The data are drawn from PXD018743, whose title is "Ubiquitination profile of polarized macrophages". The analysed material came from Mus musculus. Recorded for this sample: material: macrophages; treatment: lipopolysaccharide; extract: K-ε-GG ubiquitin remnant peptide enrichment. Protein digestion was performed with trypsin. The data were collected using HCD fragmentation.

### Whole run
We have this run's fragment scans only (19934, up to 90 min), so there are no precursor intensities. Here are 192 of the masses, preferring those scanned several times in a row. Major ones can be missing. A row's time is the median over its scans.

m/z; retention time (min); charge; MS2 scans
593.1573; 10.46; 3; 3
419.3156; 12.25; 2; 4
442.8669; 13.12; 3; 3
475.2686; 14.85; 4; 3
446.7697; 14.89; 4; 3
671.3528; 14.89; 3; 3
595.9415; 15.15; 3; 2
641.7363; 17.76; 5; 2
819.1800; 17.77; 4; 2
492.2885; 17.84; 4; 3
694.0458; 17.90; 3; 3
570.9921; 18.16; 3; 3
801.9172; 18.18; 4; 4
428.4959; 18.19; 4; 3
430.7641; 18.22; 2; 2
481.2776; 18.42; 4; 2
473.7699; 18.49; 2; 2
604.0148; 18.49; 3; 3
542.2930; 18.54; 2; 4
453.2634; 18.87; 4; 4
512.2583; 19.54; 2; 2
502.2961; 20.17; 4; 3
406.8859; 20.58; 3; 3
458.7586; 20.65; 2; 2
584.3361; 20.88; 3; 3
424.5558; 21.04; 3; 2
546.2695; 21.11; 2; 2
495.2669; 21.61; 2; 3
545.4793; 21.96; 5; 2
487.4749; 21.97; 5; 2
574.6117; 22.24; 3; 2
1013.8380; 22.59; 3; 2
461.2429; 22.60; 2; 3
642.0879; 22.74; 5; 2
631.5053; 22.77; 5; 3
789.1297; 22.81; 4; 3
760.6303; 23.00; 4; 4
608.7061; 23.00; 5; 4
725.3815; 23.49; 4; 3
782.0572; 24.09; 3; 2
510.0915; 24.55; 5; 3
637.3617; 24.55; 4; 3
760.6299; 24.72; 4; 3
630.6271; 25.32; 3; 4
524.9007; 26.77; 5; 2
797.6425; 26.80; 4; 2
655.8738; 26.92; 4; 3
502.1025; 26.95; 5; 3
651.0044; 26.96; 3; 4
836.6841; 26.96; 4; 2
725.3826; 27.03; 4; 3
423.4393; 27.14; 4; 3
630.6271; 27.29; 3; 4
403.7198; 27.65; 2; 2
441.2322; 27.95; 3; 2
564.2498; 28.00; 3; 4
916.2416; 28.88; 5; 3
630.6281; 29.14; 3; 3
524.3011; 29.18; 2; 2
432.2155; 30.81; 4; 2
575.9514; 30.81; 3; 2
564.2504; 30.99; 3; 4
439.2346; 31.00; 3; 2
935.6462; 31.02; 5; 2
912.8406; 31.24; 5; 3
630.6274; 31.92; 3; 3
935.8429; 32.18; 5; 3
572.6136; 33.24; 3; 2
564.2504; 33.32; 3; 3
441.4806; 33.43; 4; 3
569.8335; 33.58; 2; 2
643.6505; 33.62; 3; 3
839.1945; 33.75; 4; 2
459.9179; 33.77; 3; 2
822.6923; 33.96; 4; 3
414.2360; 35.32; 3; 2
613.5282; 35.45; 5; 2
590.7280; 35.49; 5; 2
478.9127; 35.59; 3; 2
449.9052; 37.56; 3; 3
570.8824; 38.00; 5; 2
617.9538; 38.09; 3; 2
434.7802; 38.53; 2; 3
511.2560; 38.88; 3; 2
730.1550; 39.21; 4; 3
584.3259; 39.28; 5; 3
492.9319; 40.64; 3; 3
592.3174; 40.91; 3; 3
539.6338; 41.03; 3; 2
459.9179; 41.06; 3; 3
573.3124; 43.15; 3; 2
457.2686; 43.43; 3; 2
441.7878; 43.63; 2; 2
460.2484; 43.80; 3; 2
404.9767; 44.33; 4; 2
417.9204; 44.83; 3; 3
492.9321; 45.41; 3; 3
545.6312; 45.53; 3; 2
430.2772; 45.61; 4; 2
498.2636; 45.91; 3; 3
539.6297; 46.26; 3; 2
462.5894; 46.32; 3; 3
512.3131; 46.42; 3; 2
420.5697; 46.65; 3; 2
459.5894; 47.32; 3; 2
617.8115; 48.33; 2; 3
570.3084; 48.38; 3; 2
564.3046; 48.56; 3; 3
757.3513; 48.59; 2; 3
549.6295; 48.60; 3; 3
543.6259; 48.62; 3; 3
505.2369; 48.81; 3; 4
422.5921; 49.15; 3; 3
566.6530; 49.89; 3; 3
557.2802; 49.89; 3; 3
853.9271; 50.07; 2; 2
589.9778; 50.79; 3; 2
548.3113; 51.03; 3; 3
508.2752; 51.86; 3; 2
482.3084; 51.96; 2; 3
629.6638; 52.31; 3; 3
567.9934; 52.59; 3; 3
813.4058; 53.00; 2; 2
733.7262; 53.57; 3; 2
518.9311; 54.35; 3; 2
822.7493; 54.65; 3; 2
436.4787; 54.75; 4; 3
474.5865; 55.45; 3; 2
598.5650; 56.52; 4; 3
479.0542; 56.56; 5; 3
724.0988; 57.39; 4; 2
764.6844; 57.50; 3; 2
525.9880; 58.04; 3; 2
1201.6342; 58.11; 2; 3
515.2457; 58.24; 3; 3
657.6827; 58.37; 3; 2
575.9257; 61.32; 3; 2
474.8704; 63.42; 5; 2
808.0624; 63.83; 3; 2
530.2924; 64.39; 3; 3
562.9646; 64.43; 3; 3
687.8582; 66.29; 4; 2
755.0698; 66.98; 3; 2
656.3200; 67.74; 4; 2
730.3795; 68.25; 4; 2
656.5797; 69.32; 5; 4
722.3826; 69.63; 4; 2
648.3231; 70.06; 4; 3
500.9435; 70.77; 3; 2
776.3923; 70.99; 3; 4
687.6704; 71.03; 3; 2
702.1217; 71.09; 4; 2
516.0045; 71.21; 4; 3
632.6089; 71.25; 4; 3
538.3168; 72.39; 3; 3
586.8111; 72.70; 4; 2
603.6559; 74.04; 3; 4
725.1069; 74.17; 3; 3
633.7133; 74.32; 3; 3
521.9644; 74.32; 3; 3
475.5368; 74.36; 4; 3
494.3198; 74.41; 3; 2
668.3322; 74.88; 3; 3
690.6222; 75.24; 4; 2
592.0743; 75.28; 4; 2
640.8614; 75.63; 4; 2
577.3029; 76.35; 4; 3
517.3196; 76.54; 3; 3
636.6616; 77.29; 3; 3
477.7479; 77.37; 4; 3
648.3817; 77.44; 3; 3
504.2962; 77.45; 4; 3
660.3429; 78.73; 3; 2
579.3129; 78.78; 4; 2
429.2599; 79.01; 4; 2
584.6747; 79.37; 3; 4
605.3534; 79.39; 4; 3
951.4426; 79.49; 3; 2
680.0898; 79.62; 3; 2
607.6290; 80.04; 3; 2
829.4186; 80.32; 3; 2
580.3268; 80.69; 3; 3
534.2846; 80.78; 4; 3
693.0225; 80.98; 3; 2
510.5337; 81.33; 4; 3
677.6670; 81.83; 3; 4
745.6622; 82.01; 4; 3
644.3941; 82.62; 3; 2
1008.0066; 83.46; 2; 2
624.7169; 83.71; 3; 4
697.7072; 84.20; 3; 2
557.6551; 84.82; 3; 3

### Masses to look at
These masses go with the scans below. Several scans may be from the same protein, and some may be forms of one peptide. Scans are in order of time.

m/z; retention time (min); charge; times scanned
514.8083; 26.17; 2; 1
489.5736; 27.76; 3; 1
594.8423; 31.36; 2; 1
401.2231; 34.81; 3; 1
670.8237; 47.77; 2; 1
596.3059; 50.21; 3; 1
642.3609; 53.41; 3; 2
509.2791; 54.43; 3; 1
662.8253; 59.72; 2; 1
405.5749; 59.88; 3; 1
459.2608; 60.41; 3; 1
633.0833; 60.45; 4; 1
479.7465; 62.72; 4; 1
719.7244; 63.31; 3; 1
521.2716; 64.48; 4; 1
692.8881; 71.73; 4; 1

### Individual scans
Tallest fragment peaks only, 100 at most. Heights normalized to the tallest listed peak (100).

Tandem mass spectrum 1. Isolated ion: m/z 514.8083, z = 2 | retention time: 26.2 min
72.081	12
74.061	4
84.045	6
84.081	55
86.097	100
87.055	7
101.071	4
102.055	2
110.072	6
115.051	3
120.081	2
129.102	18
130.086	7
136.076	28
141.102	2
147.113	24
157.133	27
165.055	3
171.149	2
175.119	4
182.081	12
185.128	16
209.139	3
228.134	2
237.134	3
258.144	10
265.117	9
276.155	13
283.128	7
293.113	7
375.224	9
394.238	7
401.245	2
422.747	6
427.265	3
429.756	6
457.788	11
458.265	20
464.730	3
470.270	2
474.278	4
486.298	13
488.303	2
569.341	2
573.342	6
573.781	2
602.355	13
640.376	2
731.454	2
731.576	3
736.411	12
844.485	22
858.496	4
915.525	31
Peaks accounted for:
- y1 +K, 147.113
- y2 +E, 276.155
- y3 +V, 375.224
- y4 +L, 488.303
- y5 +N, 602.355
- y6 +K(+114.04), 844.485
- y6++, 422.747
- y7 +A, 915.525
- y7++, 458.265
- b2 +IA, 185.128
- b3 +K(+114.04), 427.265
- y1-H2O, 129.102
- y1-NH3, 130.086
- y2-H2O, 258.144
- a2, 157.133
- NL internal, 228.134
- K(+114.04)NL internal, 470.270
- K(+114.04)NLV internal, 569.341
- V immonium, 72.081
- E-H2O immonium, 84.045
- K-NH3 immonium, 84.081
- L/I immonium, 86.097
- N immonium, 87.055
- E immonium, 102.055
Interpretation: IAK(+114.04)NLVEK (strong, 90%) or LAK(+114.04)NLVEK (very weak, 10%)
The sequence fits with Ile and with Leu.
From: Golgi phosphoprotein 3-like (Golph3l, Q8R088) (or a close relative)

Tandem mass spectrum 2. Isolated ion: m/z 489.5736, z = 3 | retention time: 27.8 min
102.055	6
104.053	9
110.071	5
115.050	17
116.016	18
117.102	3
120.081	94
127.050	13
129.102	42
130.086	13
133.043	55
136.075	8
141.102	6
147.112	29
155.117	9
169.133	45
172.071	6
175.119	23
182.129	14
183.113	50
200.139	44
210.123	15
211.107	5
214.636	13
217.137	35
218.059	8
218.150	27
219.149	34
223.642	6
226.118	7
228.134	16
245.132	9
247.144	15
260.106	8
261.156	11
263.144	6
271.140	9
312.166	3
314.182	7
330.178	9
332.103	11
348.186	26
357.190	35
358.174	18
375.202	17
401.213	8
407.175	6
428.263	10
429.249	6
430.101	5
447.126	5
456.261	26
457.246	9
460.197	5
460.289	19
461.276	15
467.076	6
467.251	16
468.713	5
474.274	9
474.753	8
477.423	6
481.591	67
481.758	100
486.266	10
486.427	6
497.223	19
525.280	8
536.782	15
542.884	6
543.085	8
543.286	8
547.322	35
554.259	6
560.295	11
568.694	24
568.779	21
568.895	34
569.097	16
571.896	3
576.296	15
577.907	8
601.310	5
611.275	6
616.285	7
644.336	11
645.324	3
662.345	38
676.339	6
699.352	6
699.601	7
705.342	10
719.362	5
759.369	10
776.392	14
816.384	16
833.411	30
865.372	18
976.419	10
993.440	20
Peaks accounted for:
- y1 +K, 147.112
- y2 +A, 218.150
- y3 +K(+114.04), 460.289
- y4 +S, 547.322
- y5 +D, 662.345
- y6 +N, 776.392
- y7 +G, 833.411
- y8 +C(+57.02), 993.440
- y8++, 497.223
- b2 +QV, 228.134
- b3 +F, 375.202
- b4 +V, 474.274
- y1-H2O, 129.102
- y1-NH3, 130.086
- y5-H2O, 644.336
- y5-NH3, 645.324
- y6-NH3, 759.369
- y7-NH3, 816.384
- y8-NH3, 976.419
- b2-H2O, 210.123
- b2-NH3, 211.107
- b3-H2O, 357.190
- b3-NH3, 358.174
- b4-H2O, 456.261
- b4-NH3, 457.246
- b5-H2O, 616.285
- a2, 200.139
- C(+57.02)GN internal, 332.103
- SK(+114.04)A internal, 401.213
- FVC(+57.02) internal, 407.175
- C(+57.02)GND internal, 447.126
- F immonium, 120.081
- C(cam) immonium, 133.043
Interpretation: QVFVC(+57.02)GNDSK(+114.04)AK (very strong, 99%)
From: Metalloreductase STEAP4 (Steap4, Q923B6)

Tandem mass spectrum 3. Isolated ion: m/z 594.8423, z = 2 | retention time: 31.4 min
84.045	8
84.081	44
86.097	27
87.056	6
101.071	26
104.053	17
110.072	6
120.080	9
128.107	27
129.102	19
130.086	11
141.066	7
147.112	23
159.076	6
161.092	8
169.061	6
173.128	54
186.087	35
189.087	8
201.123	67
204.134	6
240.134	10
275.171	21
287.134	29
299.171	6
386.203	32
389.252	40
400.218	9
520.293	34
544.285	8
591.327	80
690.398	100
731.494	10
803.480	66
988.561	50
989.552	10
Peaks accounted for:
- y1 +K, 147.112
- y2 +K(+114.04), 389.252
- y3 +M, 520.293
- y4 +A, 591.327
- y5 +V, 690.398
- y6 +I, 803.480
- y8 +GQ, 988.561
- b2 +VT, 201.123
- b4 +GQ, 386.203
- y1-H2O, 129.102
- y1-NH3, 130.086
- b3-H2O, 240.134
- a2, 173.128
- TG-H2O internal, 141.066
- TG internal, 159.076
- GQ internal, 186.087
- TGQ internal, 287.134
- GQI internal, 299.171
- TGQI internal, 400.218
- Q-NH3 immonium, 84.045
- K-NH3 immonium, 84.081
- L/I immonium, 86.097
- Q immonium, 101.071
- M immonium, 104.053
Interpretation: VTGQIVAMK(+114.04)K (very strong, 99%)
From: Cyclin-dependent kinase 1 (Cdk1, P11440)

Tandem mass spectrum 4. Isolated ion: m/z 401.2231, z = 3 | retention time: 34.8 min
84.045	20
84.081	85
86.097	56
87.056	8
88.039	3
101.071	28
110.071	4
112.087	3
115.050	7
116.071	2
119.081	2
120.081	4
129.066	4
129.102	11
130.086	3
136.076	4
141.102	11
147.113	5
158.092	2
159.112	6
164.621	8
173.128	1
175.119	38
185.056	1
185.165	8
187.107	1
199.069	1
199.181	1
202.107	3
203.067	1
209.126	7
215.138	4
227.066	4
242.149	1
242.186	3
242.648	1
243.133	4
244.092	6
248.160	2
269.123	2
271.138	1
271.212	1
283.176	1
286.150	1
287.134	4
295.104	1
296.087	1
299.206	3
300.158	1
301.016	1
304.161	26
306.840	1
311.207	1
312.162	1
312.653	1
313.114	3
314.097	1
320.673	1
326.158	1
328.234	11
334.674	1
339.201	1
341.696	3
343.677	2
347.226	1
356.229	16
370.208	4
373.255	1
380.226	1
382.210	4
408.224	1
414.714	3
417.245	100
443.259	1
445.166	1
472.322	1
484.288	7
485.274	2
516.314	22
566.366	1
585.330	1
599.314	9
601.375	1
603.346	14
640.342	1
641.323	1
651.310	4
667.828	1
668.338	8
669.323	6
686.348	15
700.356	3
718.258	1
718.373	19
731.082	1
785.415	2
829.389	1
Peaks accounted for:
- y1 +R, 175.119
- y2 +E, 304.161
- y3 +L, 417.245
- y3++, 209.126
- y4 +V, 516.314
- y5 +S, 603.346
- y6 +D, 718.373
- b2 +K(+114.04)L, 356.229
- b3 +Q, 484.288
- b3++, 242.648
- b4 +D, 599.314
- b4++, 300.158
- b5 +S, 686.348
- b5++, 343.677
- b6 +V, 785.415
- y1-NH3, 158.092
- y2-H2O, 286.150
- y2-NH3, 287.134
- y5-H2O, 585.330
- y6-H2O, 700.356
- y7-H2O++, 414.714
- b2-NH3, 339.201
- b5-H2O, 668.338
- b5-NH3, 669.323
- b5-H2O++, 334.674
- a2, 328.234
- SV-CO internal, 159.112
- DS-H2O internal, 185.056
- SV internal, 187.107
- DS internal, 203.067
- LE-CO internal, 215.138
- LQ internal, 242.149
- LE internal, 243.133
- QD internal, 244.092
- E-H2O immonium, 84.045
- L/I immonium, 86.097
- D immonium, 88.039
- Q immonium, 101.071
- R-NH3 immonium, 112.087
Interpretation: K(+114.04)LQDSVLER (very strong, 99%)
From: Golgi phosphoprotein 3-like (Golph3l, Q8R088)

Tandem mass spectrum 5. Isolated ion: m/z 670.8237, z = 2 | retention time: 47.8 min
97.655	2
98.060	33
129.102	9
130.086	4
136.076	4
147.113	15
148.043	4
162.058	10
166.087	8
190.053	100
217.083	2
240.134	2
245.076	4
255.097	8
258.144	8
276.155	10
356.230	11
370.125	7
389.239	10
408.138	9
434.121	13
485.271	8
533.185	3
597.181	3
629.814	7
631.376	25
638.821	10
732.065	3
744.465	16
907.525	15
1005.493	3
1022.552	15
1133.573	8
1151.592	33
Peaks accounted for:
- y1 +K, 147.113
- y2 +E, 276.155
- y3 +I, 389.239
- y4 +K(+114.04), 631.376
- y5 +I, 744.465
- y6 +Y, 907.525
- y7 +D, 1022.552
- y8 +E, 1151.592
- b1 +(+42.01)-M(+15.99), 190.053
- b3 +ED, 434.121
- b4 +Y, 597.181
- y1-H2O, 129.102
- y1-NH3, 130.086
- y2-H2O, 258.144
- y8-H2O, 1133.573
- b2-CH4SO, 255.097
- b3-CH4SO, 370.125
- b4-CH4SO, 533.185
- a1, 162.058
- precursor-CH4SO++, 638.821
- ED-CO internal, 217.083
- ED internal, 245.076
- IK(+114.04) internal, 356.230
- EDY internal, 408.138
- K(+114.04)IE internal, 485.271
- Y immonium, 136.076
Interpretation: (+42.01)-M(+15.99)EDYIK(+114.04)IEK (very strong, 99%)
From: Cyclin-dependent kinase 1 (Cdk1, P11440)

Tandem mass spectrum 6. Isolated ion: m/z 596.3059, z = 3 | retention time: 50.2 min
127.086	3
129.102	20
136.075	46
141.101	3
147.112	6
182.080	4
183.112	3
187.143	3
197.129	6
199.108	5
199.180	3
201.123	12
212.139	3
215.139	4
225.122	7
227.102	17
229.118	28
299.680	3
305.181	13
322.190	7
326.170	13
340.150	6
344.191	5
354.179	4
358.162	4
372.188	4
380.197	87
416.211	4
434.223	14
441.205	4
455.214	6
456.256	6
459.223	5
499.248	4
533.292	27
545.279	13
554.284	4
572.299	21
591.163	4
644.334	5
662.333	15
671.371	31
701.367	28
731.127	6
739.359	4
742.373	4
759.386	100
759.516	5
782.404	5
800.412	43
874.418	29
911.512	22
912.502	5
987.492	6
Peaks accounted for:
- y1 +K, 147.112
- y3 +GT, 305.181
- y4 +E, 434.223
- y5 +V, 533.292
- y6 +E, 662.333
- y7 +P, 759.386
- y7++, 380.197
- y8 +D, 874.418
- y9 +L, 987.492
- b2 +TK(+114.04), 344.191
- b3 +D, 459.223
- b4 +L, 572.299
- b5 +V, 671.371
- b6 +E, 800.412
- y1-H2O, 129.102
- y4-H2O, 416.211
- b3-H2O, 441.205
- b6-H2O, 782.404
- PE-CO internal, 199.108
- DL-CO internal, 201.123
- PE internal, 227.102
- DL internal, 229.118
- LDP internal, 326.170
- ELD-H2O internal, 340.150
- ELD internal, 358.162
- ELDP internal, 455.214
Interpretation: TK(+114.04)DLVELDPEVEGTK (very strong, 99%)
From: Golgi phosphoprotein 3-like (Golph3l, Q8R088)

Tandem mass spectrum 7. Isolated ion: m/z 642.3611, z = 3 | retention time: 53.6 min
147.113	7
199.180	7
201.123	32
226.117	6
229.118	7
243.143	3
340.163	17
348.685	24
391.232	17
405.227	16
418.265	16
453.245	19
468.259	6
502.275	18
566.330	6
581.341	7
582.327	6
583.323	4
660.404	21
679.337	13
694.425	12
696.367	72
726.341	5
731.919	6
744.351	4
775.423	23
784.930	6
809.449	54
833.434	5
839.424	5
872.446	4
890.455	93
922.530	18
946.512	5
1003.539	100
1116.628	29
Peaks accounted for:
- y1 +K, 147.113
- y4 +GTI, 418.265
- y5 +K(+114.04), 660.404
- y6 +D, 775.423
- y7 +D, 890.455
- y8 +I, 1003.539
- y8++, 502.275
- y9 +L, 1116.628
- y13++, 784.930
- b2 +DL, 229.118
- b5 +KPQ, 582.327
- b6 +N, 696.367
- b6++, 348.685
- b7 +L, 809.449
- b7++, 405.227
- b8 +L, 922.530
- b14++, 833.434
- y7-H2O, 872.446
- b6-NH3, 679.337
- a2, 201.123
- PQ internal, 226.117
- PQN internal, 340.163
- PQNL internal, 453.245
- PQNLL internal, 566.330
Interpretation: DLKPQNLLIDDK(+114.04)GTIK (very strong, 99%)
From: Cyclin-dependent kinase 1 (Cdk1, P11440)

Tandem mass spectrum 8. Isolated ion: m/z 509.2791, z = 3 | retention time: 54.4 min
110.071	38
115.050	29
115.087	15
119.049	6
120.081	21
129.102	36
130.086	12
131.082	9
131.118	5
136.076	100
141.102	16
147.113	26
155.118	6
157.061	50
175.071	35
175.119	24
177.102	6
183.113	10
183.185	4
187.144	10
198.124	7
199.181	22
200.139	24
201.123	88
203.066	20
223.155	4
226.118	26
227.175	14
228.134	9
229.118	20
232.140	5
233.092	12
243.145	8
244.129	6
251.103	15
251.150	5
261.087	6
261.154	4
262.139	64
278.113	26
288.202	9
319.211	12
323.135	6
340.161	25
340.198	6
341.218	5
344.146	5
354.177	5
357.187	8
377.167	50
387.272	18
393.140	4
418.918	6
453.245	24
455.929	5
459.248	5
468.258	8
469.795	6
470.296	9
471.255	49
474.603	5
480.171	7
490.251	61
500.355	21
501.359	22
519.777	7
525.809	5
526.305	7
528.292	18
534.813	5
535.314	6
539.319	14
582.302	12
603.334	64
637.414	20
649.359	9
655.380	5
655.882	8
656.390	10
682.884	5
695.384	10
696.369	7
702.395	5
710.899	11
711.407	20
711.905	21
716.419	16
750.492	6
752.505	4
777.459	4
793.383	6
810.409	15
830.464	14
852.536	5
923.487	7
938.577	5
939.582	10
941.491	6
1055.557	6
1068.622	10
Peaks accounted for:
- y1 +K, 147.113
- y2 +D, 262.139
- y3 +D, 377.167
- y4 +I, 490.251
- y5 +L, 603.334
- y6 +L, 716.419
- y7 +N, 830.464
- y9++ +PQ, 528.292
- y10++ +K(+114.04), 649.359
- b2 +DL, 229.118
- b3 +K(+114.04), 471.255
- b5 +PQ, 696.369
- b6 +N, 810.409
- b7 +L, 923.487
- y1-H2O, 129.102
- y1-NH3, 130.086
- y2-H2O, 244.129
- y8-NH3, 941.491
- y9-NH3++, 519.777
- b3-H2O, 453.245
- b6-NH3, 793.383
- a2, 201.123
- PQN internal, 340.161
- NLL internal, 341.218
- IDD internal, 344.146
- K(+114.04)PQ internal, 468.258
- K(+114.04)PQN internal, 582.302
Interpretation: DLK(+114.04)PQNLLIDDK (very strong, 99%)
From: Cyclin-dependent kinase 1 (Cdk1, P11440)

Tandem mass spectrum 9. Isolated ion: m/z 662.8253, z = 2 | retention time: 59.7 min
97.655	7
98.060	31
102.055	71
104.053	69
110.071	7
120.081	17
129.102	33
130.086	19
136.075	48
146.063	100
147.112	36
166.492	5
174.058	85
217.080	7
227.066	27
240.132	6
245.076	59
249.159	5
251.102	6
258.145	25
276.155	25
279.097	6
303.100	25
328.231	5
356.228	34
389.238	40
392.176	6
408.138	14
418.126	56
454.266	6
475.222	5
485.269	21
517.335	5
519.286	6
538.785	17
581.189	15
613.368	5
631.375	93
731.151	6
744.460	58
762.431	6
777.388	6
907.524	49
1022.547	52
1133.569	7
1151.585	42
Compared with scan 5, the neutral mass is about 16.00 Da lighter. Recurring here: scan 5's y1, y2, y3, y4, y5, y6, y7 and y8. Moved by the same mass: that scan's b1 to 174.058, b3 to 418.126, b4 to 581.189.
Peaks accounted for:
- y1 +K, 147.112
- y2 +E, 276.155
- y3 +I, 389.238
- y4 +K(+114.04), 631.375
- y5 +I, 744.460
- y6 +Y, 907.524
- y6++, 454.266
- y7 +D, 1022.547
- y8 +E, 1151.585
- b1 +(+42.01)-M, 174.058
- b2 +E, 303.100
- b3 +D, 418.126
- b4 +Y, 581.189
- y1-H2O, 129.102
- y1-NH3, 130.086
- y2-H2O, 258.145
- y4-H2O, 613.368
- y8-H2O, 1133.569
- a1, 146.063
- ED-CO internal, 217.080
- ED-H2O internal, 227.066
- ED internal, 245.076
- DY-CO internal, 251.102
- DY internal, 279.097
- IK(+114.04)-CO internal, 328.231
- IK(+114.04) internal, 356.228
- EDY internal, 408.138
- K(+114.04)IE internal, 485.269
- YIK(+114.04) internal, 519.286
- E immonium, 102.055
- M immonium, 104.053
- Y immonium, 136.075
Interpretation: (+42.01)-MEDYIK(+114.04)IEK (very strong, 99%)
From: Cyclin-dependent kinase 1 (Cdk1, P11440)

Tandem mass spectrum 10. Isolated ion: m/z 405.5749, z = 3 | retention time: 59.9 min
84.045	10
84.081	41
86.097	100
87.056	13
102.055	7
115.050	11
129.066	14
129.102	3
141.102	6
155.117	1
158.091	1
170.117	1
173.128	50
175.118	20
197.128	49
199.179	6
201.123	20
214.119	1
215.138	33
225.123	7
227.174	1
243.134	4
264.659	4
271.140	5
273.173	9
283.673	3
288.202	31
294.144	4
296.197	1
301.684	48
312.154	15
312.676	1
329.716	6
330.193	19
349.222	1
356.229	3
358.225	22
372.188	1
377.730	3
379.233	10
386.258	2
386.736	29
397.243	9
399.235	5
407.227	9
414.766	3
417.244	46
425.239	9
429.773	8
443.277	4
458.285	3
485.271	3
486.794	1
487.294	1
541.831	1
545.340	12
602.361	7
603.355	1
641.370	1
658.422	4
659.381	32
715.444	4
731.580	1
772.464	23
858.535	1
Peaks accounted for:
- y1 +R, 175.118
- y2 +L, 288.202
- y3 +E, 417.244
- y4 +K(+114.04), 659.381
- y4++, 330.193
- y5 +L, 772.464
- y5++, 386.736
- y6++ +L, 443.277
- y7++ +S, 486.794
- b2 +EI, 243.134
- y1-NH3, 158.091
- y3-H2O, 399.235
- y4-H2O, 641.370
- y5-H2O++, 377.730
- b2-H2O, 225.123
- b3-H2O, 312.154
- b4-H2O, 425.239
- a1, 102.055
- a2, 215.138
- IS-CO internal, 173.128
- LL-CO internal, 199.179
- IS internal, 201.123
- LL internal, 227.174
- LK(+114.04) internal, 356.229
- K(+114.04)E internal, 372.188
- LK(+114.04)E internal, 485.271
- E-H2O immonium, 84.045
- L/I immonium, 86.097
- y7++ M+1, 487.294
Interpretation: EISLLK(+114.04)ELR (very strong, 99%)
From: Cyclin-dependent kinase 1 (Cdk1, P11440)

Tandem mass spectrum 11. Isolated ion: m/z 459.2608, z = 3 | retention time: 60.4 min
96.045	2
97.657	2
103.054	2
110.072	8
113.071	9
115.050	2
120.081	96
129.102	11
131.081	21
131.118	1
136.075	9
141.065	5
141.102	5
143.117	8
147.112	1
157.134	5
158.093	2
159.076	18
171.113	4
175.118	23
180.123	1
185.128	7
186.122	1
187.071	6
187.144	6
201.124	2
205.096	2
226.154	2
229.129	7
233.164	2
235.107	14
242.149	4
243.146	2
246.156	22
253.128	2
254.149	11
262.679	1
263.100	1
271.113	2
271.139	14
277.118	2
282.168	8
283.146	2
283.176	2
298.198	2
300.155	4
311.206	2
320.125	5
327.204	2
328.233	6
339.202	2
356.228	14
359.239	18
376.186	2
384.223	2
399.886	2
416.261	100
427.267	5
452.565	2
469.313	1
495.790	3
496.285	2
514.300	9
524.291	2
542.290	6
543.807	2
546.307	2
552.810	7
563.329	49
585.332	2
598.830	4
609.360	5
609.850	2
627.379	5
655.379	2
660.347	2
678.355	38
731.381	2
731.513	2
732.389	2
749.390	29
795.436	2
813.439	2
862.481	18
Peaks accounted for:
- y1 +R, 175.118
- y2 +A, 246.156
- y3 +L, 359.239
- y3++, 180.123
- y4 +G, 416.261
- y5 +F, 563.329
- y5++, 282.168
- y6 +D, 678.355
- y7 +A, 749.390
- y8 +L, 862.481
- y9++ +K(+114.04), 552.810
- b2 +GT, 159.076
- b4 +IK(+114.04), 514.300
- b5 +L, 627.379
- b7 +AD, 813.439
- y1-NH3, 158.093
- y2-NH3, 229.129
- y5-NH3, 546.307
- y6-H2O, 660.347
- y7-H2O, 731.381
- y9-H2O++, 543.807
- b2-H2O, 141.065
- b3-H2O, 254.149
- b4-H2O, 496.285
- b7-H2O, 795.436
- a2, 131.081
- GL-CO internal, 143.117
- LA-CO internal, 157.134
- GL internal, 171.113
- LA internal, 185.128
- AD internal, 187.071
- FG internal, 205.096
- DF-CO internal, 235.107
- GLA internal, 242.149
- DF internal, 263.100
- LAD internal, 300.155
- DFG internal, 320.125
- IK(+114.04)-CO internal, 328.233
- IK(+114.04) internal, 356.228
- K(+114.04)LA internal, 427.267
- IK(+114.04)L internal, 469.313
- K(+114.04)LAD internal, 542.290
- F immonium, 120.081
Interpretation: GTIK(+114.04)LADFGLAR (very strong, 99%)
From: Cyclin-dependent kinase 1 (Cdk1, P11440)

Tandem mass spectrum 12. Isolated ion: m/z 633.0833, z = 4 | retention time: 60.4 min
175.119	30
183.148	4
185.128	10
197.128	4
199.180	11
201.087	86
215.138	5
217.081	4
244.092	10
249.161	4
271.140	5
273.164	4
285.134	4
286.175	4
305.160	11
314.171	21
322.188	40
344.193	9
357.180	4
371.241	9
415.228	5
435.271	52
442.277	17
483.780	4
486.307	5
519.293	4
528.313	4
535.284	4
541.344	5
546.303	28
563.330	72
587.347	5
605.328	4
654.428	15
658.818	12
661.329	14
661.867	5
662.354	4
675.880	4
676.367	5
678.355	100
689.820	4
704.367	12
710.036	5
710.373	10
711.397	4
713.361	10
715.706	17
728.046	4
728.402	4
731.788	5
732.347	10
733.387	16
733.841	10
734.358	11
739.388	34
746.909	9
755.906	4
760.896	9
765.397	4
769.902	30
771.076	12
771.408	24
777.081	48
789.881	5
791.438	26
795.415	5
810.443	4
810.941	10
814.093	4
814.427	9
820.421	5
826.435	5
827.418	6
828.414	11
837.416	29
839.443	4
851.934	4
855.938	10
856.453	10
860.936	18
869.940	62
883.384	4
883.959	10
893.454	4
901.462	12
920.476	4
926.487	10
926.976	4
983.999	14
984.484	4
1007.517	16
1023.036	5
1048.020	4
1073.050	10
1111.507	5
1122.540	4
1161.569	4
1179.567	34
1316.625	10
Peaks accounted for:
- y1 +R, 175.119
- y2 +F, 322.188
- y3 +L, 435.271
- y4 +Q, 563.330
- y5 +D, 678.355
- y6 +I, 791.438
- y7 +E, 920.476
- y8 +S, 1007.517
- y9 +D, 1122.540
- y10 +G, 1179.567
- y11 +H, 1316.625
- y11++, 658.818
- y12++ +F, 732.347
- y14++ +PL, 837.416
- y15++ +K, 901.462
- y17++ +TK(+114.04), 1073.050
- y17+++, 715.706
- y18+++ +A, 739.388
- y19+++ +L, 777.081
- b2 +AE, 201.087
- b3 +L, 314.171
- b11++, 675.880
- b15++, 869.940
- b16++ +I, 926.487
- b17++ +D, 983.999
- b18++ +Q, 1048.020
- y2-NH3, 305.160
- y4-NH3, 546.303
- y5-NH3, 661.329
- y14-H2O++, 828.414
- b6-H2O, 710.373
- b15-H2O++, 860.936
- a3, 286.175
- LA internal, 185.128
- SE internal, 217.081
- DQ internal, 244.092
- FH internal, 285.134
- TK(+114.04) internal, 344.193
- K(+114.04)K internal, 371.241
- ATK(+114.04) internal, 415.228
- KPLF internal, 486.307
- LATK(+114.04) internal, 528.313
Interpretation: AELATK(+114.04)KPLFHGDSEIDQLFR (very strong, 98%)
From: Cyclin-dependent kinase 1 (Cdk1, P11440)

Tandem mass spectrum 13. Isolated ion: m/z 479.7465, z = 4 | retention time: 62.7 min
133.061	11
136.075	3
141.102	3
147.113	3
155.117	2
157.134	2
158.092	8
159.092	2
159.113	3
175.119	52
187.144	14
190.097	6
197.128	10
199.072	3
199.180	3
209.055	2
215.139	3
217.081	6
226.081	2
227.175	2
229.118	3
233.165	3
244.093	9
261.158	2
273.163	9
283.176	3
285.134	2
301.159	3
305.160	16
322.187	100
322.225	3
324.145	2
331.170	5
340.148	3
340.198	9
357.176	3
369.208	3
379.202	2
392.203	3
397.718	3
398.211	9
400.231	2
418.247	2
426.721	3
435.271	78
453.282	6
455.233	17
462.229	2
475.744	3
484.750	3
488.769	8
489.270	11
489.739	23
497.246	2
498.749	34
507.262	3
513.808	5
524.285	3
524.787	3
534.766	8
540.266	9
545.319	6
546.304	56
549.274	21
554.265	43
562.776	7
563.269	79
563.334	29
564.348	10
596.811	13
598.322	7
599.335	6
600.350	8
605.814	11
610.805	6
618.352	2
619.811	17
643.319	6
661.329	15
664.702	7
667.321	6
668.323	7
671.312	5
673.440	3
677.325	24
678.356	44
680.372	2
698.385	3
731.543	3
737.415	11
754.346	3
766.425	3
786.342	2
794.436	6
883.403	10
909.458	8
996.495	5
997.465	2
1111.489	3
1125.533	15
Against scan 12, this peptide measures about 613.35 Da lighter. The peaks in common include that scan's y1, y2, y3, y4 and y5. Moved by the same mass, divided by the ion's charge: that scan's b11++ to 369.208 (b5++ here), b15++ to 563.269 (b9++ here), b16++ to 619.811 (b10++ here), b17++ to 677.325 (b11++ here).
Peaks accounted for:
- y1 +R, 175.119
- y2 +F, 322.187
- y3 +L, 435.271
- y4 +Q, 563.334
- y5 +D, 678.356
- b2 +K(+114.04)P, 340.198
- b3 +L, 453.282
- b4 +F, 600.350
- b5 +H, 737.415
- b5++, 369.208
- b6 +G, 794.436
- b6++, 397.718
- b7 +D, 909.458
- b7++, 455.233
- b8 +S, 996.495
- b8++, 498.749
- b9 +E, 1125.533
- b9++, 563.269
- b10++ +I, 619.811
- b11++ +D, 677.325
- y1-NH3, 158.092
- y2-NH3, 305.160
- y3-NH3, 418.247
- y4-H2O, 545.319
- y4-NH3, 546.304
- y5-NH3, 661.329
- y5-NH3++, 331.170
- b8-H2O++, 489.739
- b9-H2O++, 554.265
- b10-H2O++, 610.805
- b11-H2O++, 668.323
- SE-H2O internal, 199.072
- SE internal, 217.081
- ID internal, 229.118
- LF-CO internal, 233.165
- DQ internal, 244.093
- LF internal, 261.158
- FH internal, 285.134
- IDQ internal, 357.176
- PLFHGD internal, 667.321
Interpretation: K(+114.04)PLFHGDSEIDQLFR (very strong, 99%)
From: Cyclin-dependent kinase 1 (Cdk1, P11440)

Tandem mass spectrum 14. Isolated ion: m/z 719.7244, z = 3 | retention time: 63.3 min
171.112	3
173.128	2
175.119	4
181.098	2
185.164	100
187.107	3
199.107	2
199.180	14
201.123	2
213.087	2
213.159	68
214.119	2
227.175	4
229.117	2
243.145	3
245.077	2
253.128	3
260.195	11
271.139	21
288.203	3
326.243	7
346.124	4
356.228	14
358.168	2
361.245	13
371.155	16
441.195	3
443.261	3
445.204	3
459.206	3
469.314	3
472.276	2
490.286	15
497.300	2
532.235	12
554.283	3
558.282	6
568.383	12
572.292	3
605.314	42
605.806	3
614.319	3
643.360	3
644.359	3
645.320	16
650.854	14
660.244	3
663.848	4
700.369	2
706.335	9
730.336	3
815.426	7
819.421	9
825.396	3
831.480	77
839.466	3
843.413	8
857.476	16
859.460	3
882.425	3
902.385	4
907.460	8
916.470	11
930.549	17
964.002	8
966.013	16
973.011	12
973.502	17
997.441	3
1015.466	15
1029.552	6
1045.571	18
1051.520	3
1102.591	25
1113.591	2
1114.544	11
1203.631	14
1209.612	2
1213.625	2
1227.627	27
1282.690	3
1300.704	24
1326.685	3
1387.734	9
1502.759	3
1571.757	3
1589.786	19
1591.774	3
Peaks accounted for:
- y2 +LK, 260.195
- y3 +T, 361.245
- y4 +E, 490.286
- y5 +D, 605.314
- y7 +LL, 831.480
- y8 +V, 930.549
- y9 +D, 1045.571
- y10 +G, 1102.591
- y11 +T, 1203.631
- y12 +P, 1300.704
- y12++, 650.854
- y13 +S, 1387.734
- y14 +D, 1502.759
- y15 +S, 1589.786
- y16++ +K(+114.04), 916.470
- y17++ +L, 973.011
- y18++ +L, 1029.552
- b2 +VL, 213.159
- b3 +L, 326.243
- b4 +K(+114.04), 568.383
- b7 +SDS, 857.476
- b11, 1227.627
- b11++, 614.319
- b12 +V, 1326.685
- b12++, 663.848
- y4-H2O, 472.276
- y12-H2O, 1282.690
- y15-H2O, 1571.757
- y16-H2O++, 907.460
- y17-H2O++, 964.002
- b7-H2O, 839.466
- b11-H2O, 1209.612
- b11-NH3++, 605.806
- a2, 185.164
- PT-CO internal, 171.112
- PT-H2O internal, 181.098
- PT internal, 199.107
- LL-CO internal, 199.180
- LD-CO internal, 201.123
- LL internal, 227.175
- LD internal, 229.117
- DE internal, 245.077
- DET internal, 346.124
- LK(+114.04) internal, 356.228
- PTGD internal, 371.155
- LK(+114.04)S internal, 443.261
- K(+114.04)SD internal, 445.204
- LDET internal, 459.206
- LLK(+114.04) internal, 469.314
- K(+114.04)SDS internal, 532.235
Interpretation: VLLK(+114.04)SDSPTGDVLLDETLK (very strong, 99%)
From: Golgi phosphoprotein 3-like (Golph3l, Q8R088)

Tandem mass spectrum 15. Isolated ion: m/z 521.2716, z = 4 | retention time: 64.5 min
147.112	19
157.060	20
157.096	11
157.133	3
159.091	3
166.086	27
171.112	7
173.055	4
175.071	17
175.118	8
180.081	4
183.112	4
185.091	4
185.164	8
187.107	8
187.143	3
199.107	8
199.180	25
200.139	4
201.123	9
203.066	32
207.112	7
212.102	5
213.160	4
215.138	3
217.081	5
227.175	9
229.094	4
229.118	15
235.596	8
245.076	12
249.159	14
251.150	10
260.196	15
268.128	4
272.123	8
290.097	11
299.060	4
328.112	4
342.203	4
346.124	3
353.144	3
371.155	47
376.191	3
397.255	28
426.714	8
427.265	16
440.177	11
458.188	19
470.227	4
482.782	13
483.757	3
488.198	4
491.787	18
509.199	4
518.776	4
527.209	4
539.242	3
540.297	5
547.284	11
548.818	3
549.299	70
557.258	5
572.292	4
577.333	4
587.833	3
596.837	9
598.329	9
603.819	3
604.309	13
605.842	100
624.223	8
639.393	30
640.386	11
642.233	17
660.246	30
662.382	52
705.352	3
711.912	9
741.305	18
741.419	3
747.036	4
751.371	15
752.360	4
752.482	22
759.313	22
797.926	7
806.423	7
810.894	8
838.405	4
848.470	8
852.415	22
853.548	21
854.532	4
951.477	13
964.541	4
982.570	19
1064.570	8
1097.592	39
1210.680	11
Peaks accounted for:
- y1 +K, 147.112
- y2 +I, 260.196
- y3 +H, 397.255
- y4 +K(+114.04), 639.393
- y5 +L, 752.482
- y6++ +T, 427.265
- y7 +E, 982.570
- y7++, 491.787
- y8 +D, 1097.592
- y8++, 549.299
- y9 +L, 1210.680
- y9++, 605.842
- y10++ +L, 662.382
- y11++ +V, 711.912
- y14++ +TGD, 848.470
- y15+++ +P, 598.329
- b2 +SD, 203.066
- b3 +S, 290.097
- b5 +PT, 488.198
- b7 +GD, 660.246
- b8 +V, 759.313
- y7-H2O++, 482.782
- y8-H2O++, 540.297
- y9-H2O++, 596.837
- b6-H2O, 527.209
- b7-H2O, 642.233
- b8-H2O, 741.305
- a2, 175.071
- SP-CO internal, 157.096
- PT-CO internal, 171.112
- GD internal, 173.055
- SP internal, 185.091
- VL-CO internal, 185.164
- TL-CO internal, 187.143
- PT internal, 199.107
- LL-CO internal, 199.180
- LD-CO internal, 201.123
- VL internal, 213.160
- TL internal, 215.138
- DE-CO internal, 217.081
- LL internal, 227.175
- LD internal, 229.118
- DE internal, 245.076
- HI internal, 251.150
- GDV internal, 272.123
- DET-H2O internal, 328.112
- LLD internal, 342.203
- DET internal, 346.124
- PTGD internal, 371.155
- PTGDV internal, 470.227
Interpretation: SDSPTGDVLLDETLK(+114.04)HIK (very strong, 99%)
From: Golgi phosphoprotein 3-like (Golph3l, Q8R088)

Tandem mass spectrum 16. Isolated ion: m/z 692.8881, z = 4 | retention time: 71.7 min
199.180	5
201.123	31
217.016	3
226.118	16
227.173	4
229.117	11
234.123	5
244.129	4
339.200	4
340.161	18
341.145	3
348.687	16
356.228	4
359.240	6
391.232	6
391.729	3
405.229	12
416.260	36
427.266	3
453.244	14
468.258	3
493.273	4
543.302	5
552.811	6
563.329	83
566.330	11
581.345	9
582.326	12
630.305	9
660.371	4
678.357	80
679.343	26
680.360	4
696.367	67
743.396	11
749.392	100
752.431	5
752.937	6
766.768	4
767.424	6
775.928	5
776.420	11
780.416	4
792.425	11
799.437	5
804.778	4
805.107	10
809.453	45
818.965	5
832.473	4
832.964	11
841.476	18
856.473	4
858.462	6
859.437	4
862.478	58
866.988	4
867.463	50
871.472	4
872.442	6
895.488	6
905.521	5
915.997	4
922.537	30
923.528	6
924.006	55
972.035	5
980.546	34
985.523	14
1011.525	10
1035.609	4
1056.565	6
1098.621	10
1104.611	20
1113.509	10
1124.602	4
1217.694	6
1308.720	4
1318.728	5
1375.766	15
Compared with scan 7, the neutral mass is about 843.46 Da heavier. The peaks in common include scan 7's b2, b5, b6, b6++, b7, b7++ and b8. Moved by the same mass, divided by the ion's charge: scan 7's y8++ to 924.006 (y16++ here).
Peaks accounted for:
- y3 +LAR, 359.240
- y4 +G, 416.260
- y5 +F, 563.329
- y6 +D, 678.357
- y7 +A, 749.392
- y8 +L, 862.478
- y9 +K(+114.04), 1104.611
- y9++, 552.811
- y10 +I, 1217.694
- y12 +GT, 1375.766
- y13++ +K, 752.431
- y15++ +DD, 867.463
- y16++ +I, 924.006
- y17++ +L, 980.546
- y21+++, 804.778
- b2 +DL, 229.117
- b5 +KPQ, 582.326
- b6 +N, 696.367
- b6++, 348.687
- b7 +L, 809.453
- b7++, 405.229
- b8 +L, 922.537
- b9 +I, 1035.609
- b14++, 776.420
- b15++ +I, 832.964
- y15-H2O++, 858.462
- y17-NH3++, 972.035
- b3-H2O, 339.200
- b6-NH3, 679.343
- b7-NH3, 792.425
- a2, 201.123
- LL-CO internal, 199.180
- PQ internal, 226.118
- LL internal, 227.173
- DK internal, 244.129
- PQN internal, 340.161
- IK(+114.04) internal, 356.228
- K(+114.04)LA internal, 427.266
- PQNL internal, 453.244
- KPQN internal, 468.258
- PQNLL internal, 566.330
- y13++ M+1, 752.937
- y21+++ M+1, 805.107
Interpretation: DLKPQNLLIDDKGTIK(+114.04)LADFGLAR (very strong, 99%)
From: Cyclin-dependent kinase 1 (Cdk1, P11440)

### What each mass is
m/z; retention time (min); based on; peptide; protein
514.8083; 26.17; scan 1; IAK(+114.04)NLVEK; Golph3l (or a close relative)
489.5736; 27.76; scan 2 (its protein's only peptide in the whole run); QVFVC(+57.02)GNDSK(+114.04)AK; Steap4 (rests on one peptide)
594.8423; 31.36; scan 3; VTGQIVAMK(+114.04)K; Cdk1
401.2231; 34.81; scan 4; K(+114.04)LQDSVLER; Golph3l
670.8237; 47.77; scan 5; (+42.01)-M(+15.99)EDYIK(+114.04)IEK; Cdk1
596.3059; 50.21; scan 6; TK(+114.04)DLVELDPEVEGTK; Golph3l
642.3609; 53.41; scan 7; DLKPQNLLIDDK(+114.04)GTIK; Cdk1
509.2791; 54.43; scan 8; DLK(+114.04)PQNLLIDDK; Cdk1
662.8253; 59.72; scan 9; (+42.01)-MEDYIK(+114.04)IEK; Cdk1
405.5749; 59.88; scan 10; EISLLK(+114.04)ELR; Cdk1
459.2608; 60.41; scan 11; GTIK(+114.04)LADFGLAR; Cdk1
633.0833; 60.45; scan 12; AELATK(+114.04)KPLFHGDSEIDQLFR; Cdk1
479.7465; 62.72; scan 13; K(+114.04)PLFHGDSEIDQLFR; Cdk1
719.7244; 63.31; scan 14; VLLK(+114.04)SDSPTGDVLLDETLK; Golph3l
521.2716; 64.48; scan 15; SDSPTGDVLLDETLK(+114.04)HIK; Golph3l
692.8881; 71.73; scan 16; DLKPQNLLIDDKGTIK(+114.04)LADFGLAR; Cdk1

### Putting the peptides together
- Scans 1, 4, 6, 14 and 15: 5 peptides of Golgi phosphoprotein 3-like (Golph3l, Q8R088). These scans cover residues 106-127, 163-170, 202-210 and 254-268 of its 285 residues. 1 of the peptides could also come from a close relative.
- Scans 3, 5, 7, 8, 9, 10, 11, 12, 13 and 16: 9 peptides of Cyclin-dependent kinase 1 (Cdk1, P11440). These scans cover residues 1-9, 25-34, 51-59, 128-151 and 195-215 of its 297 residues.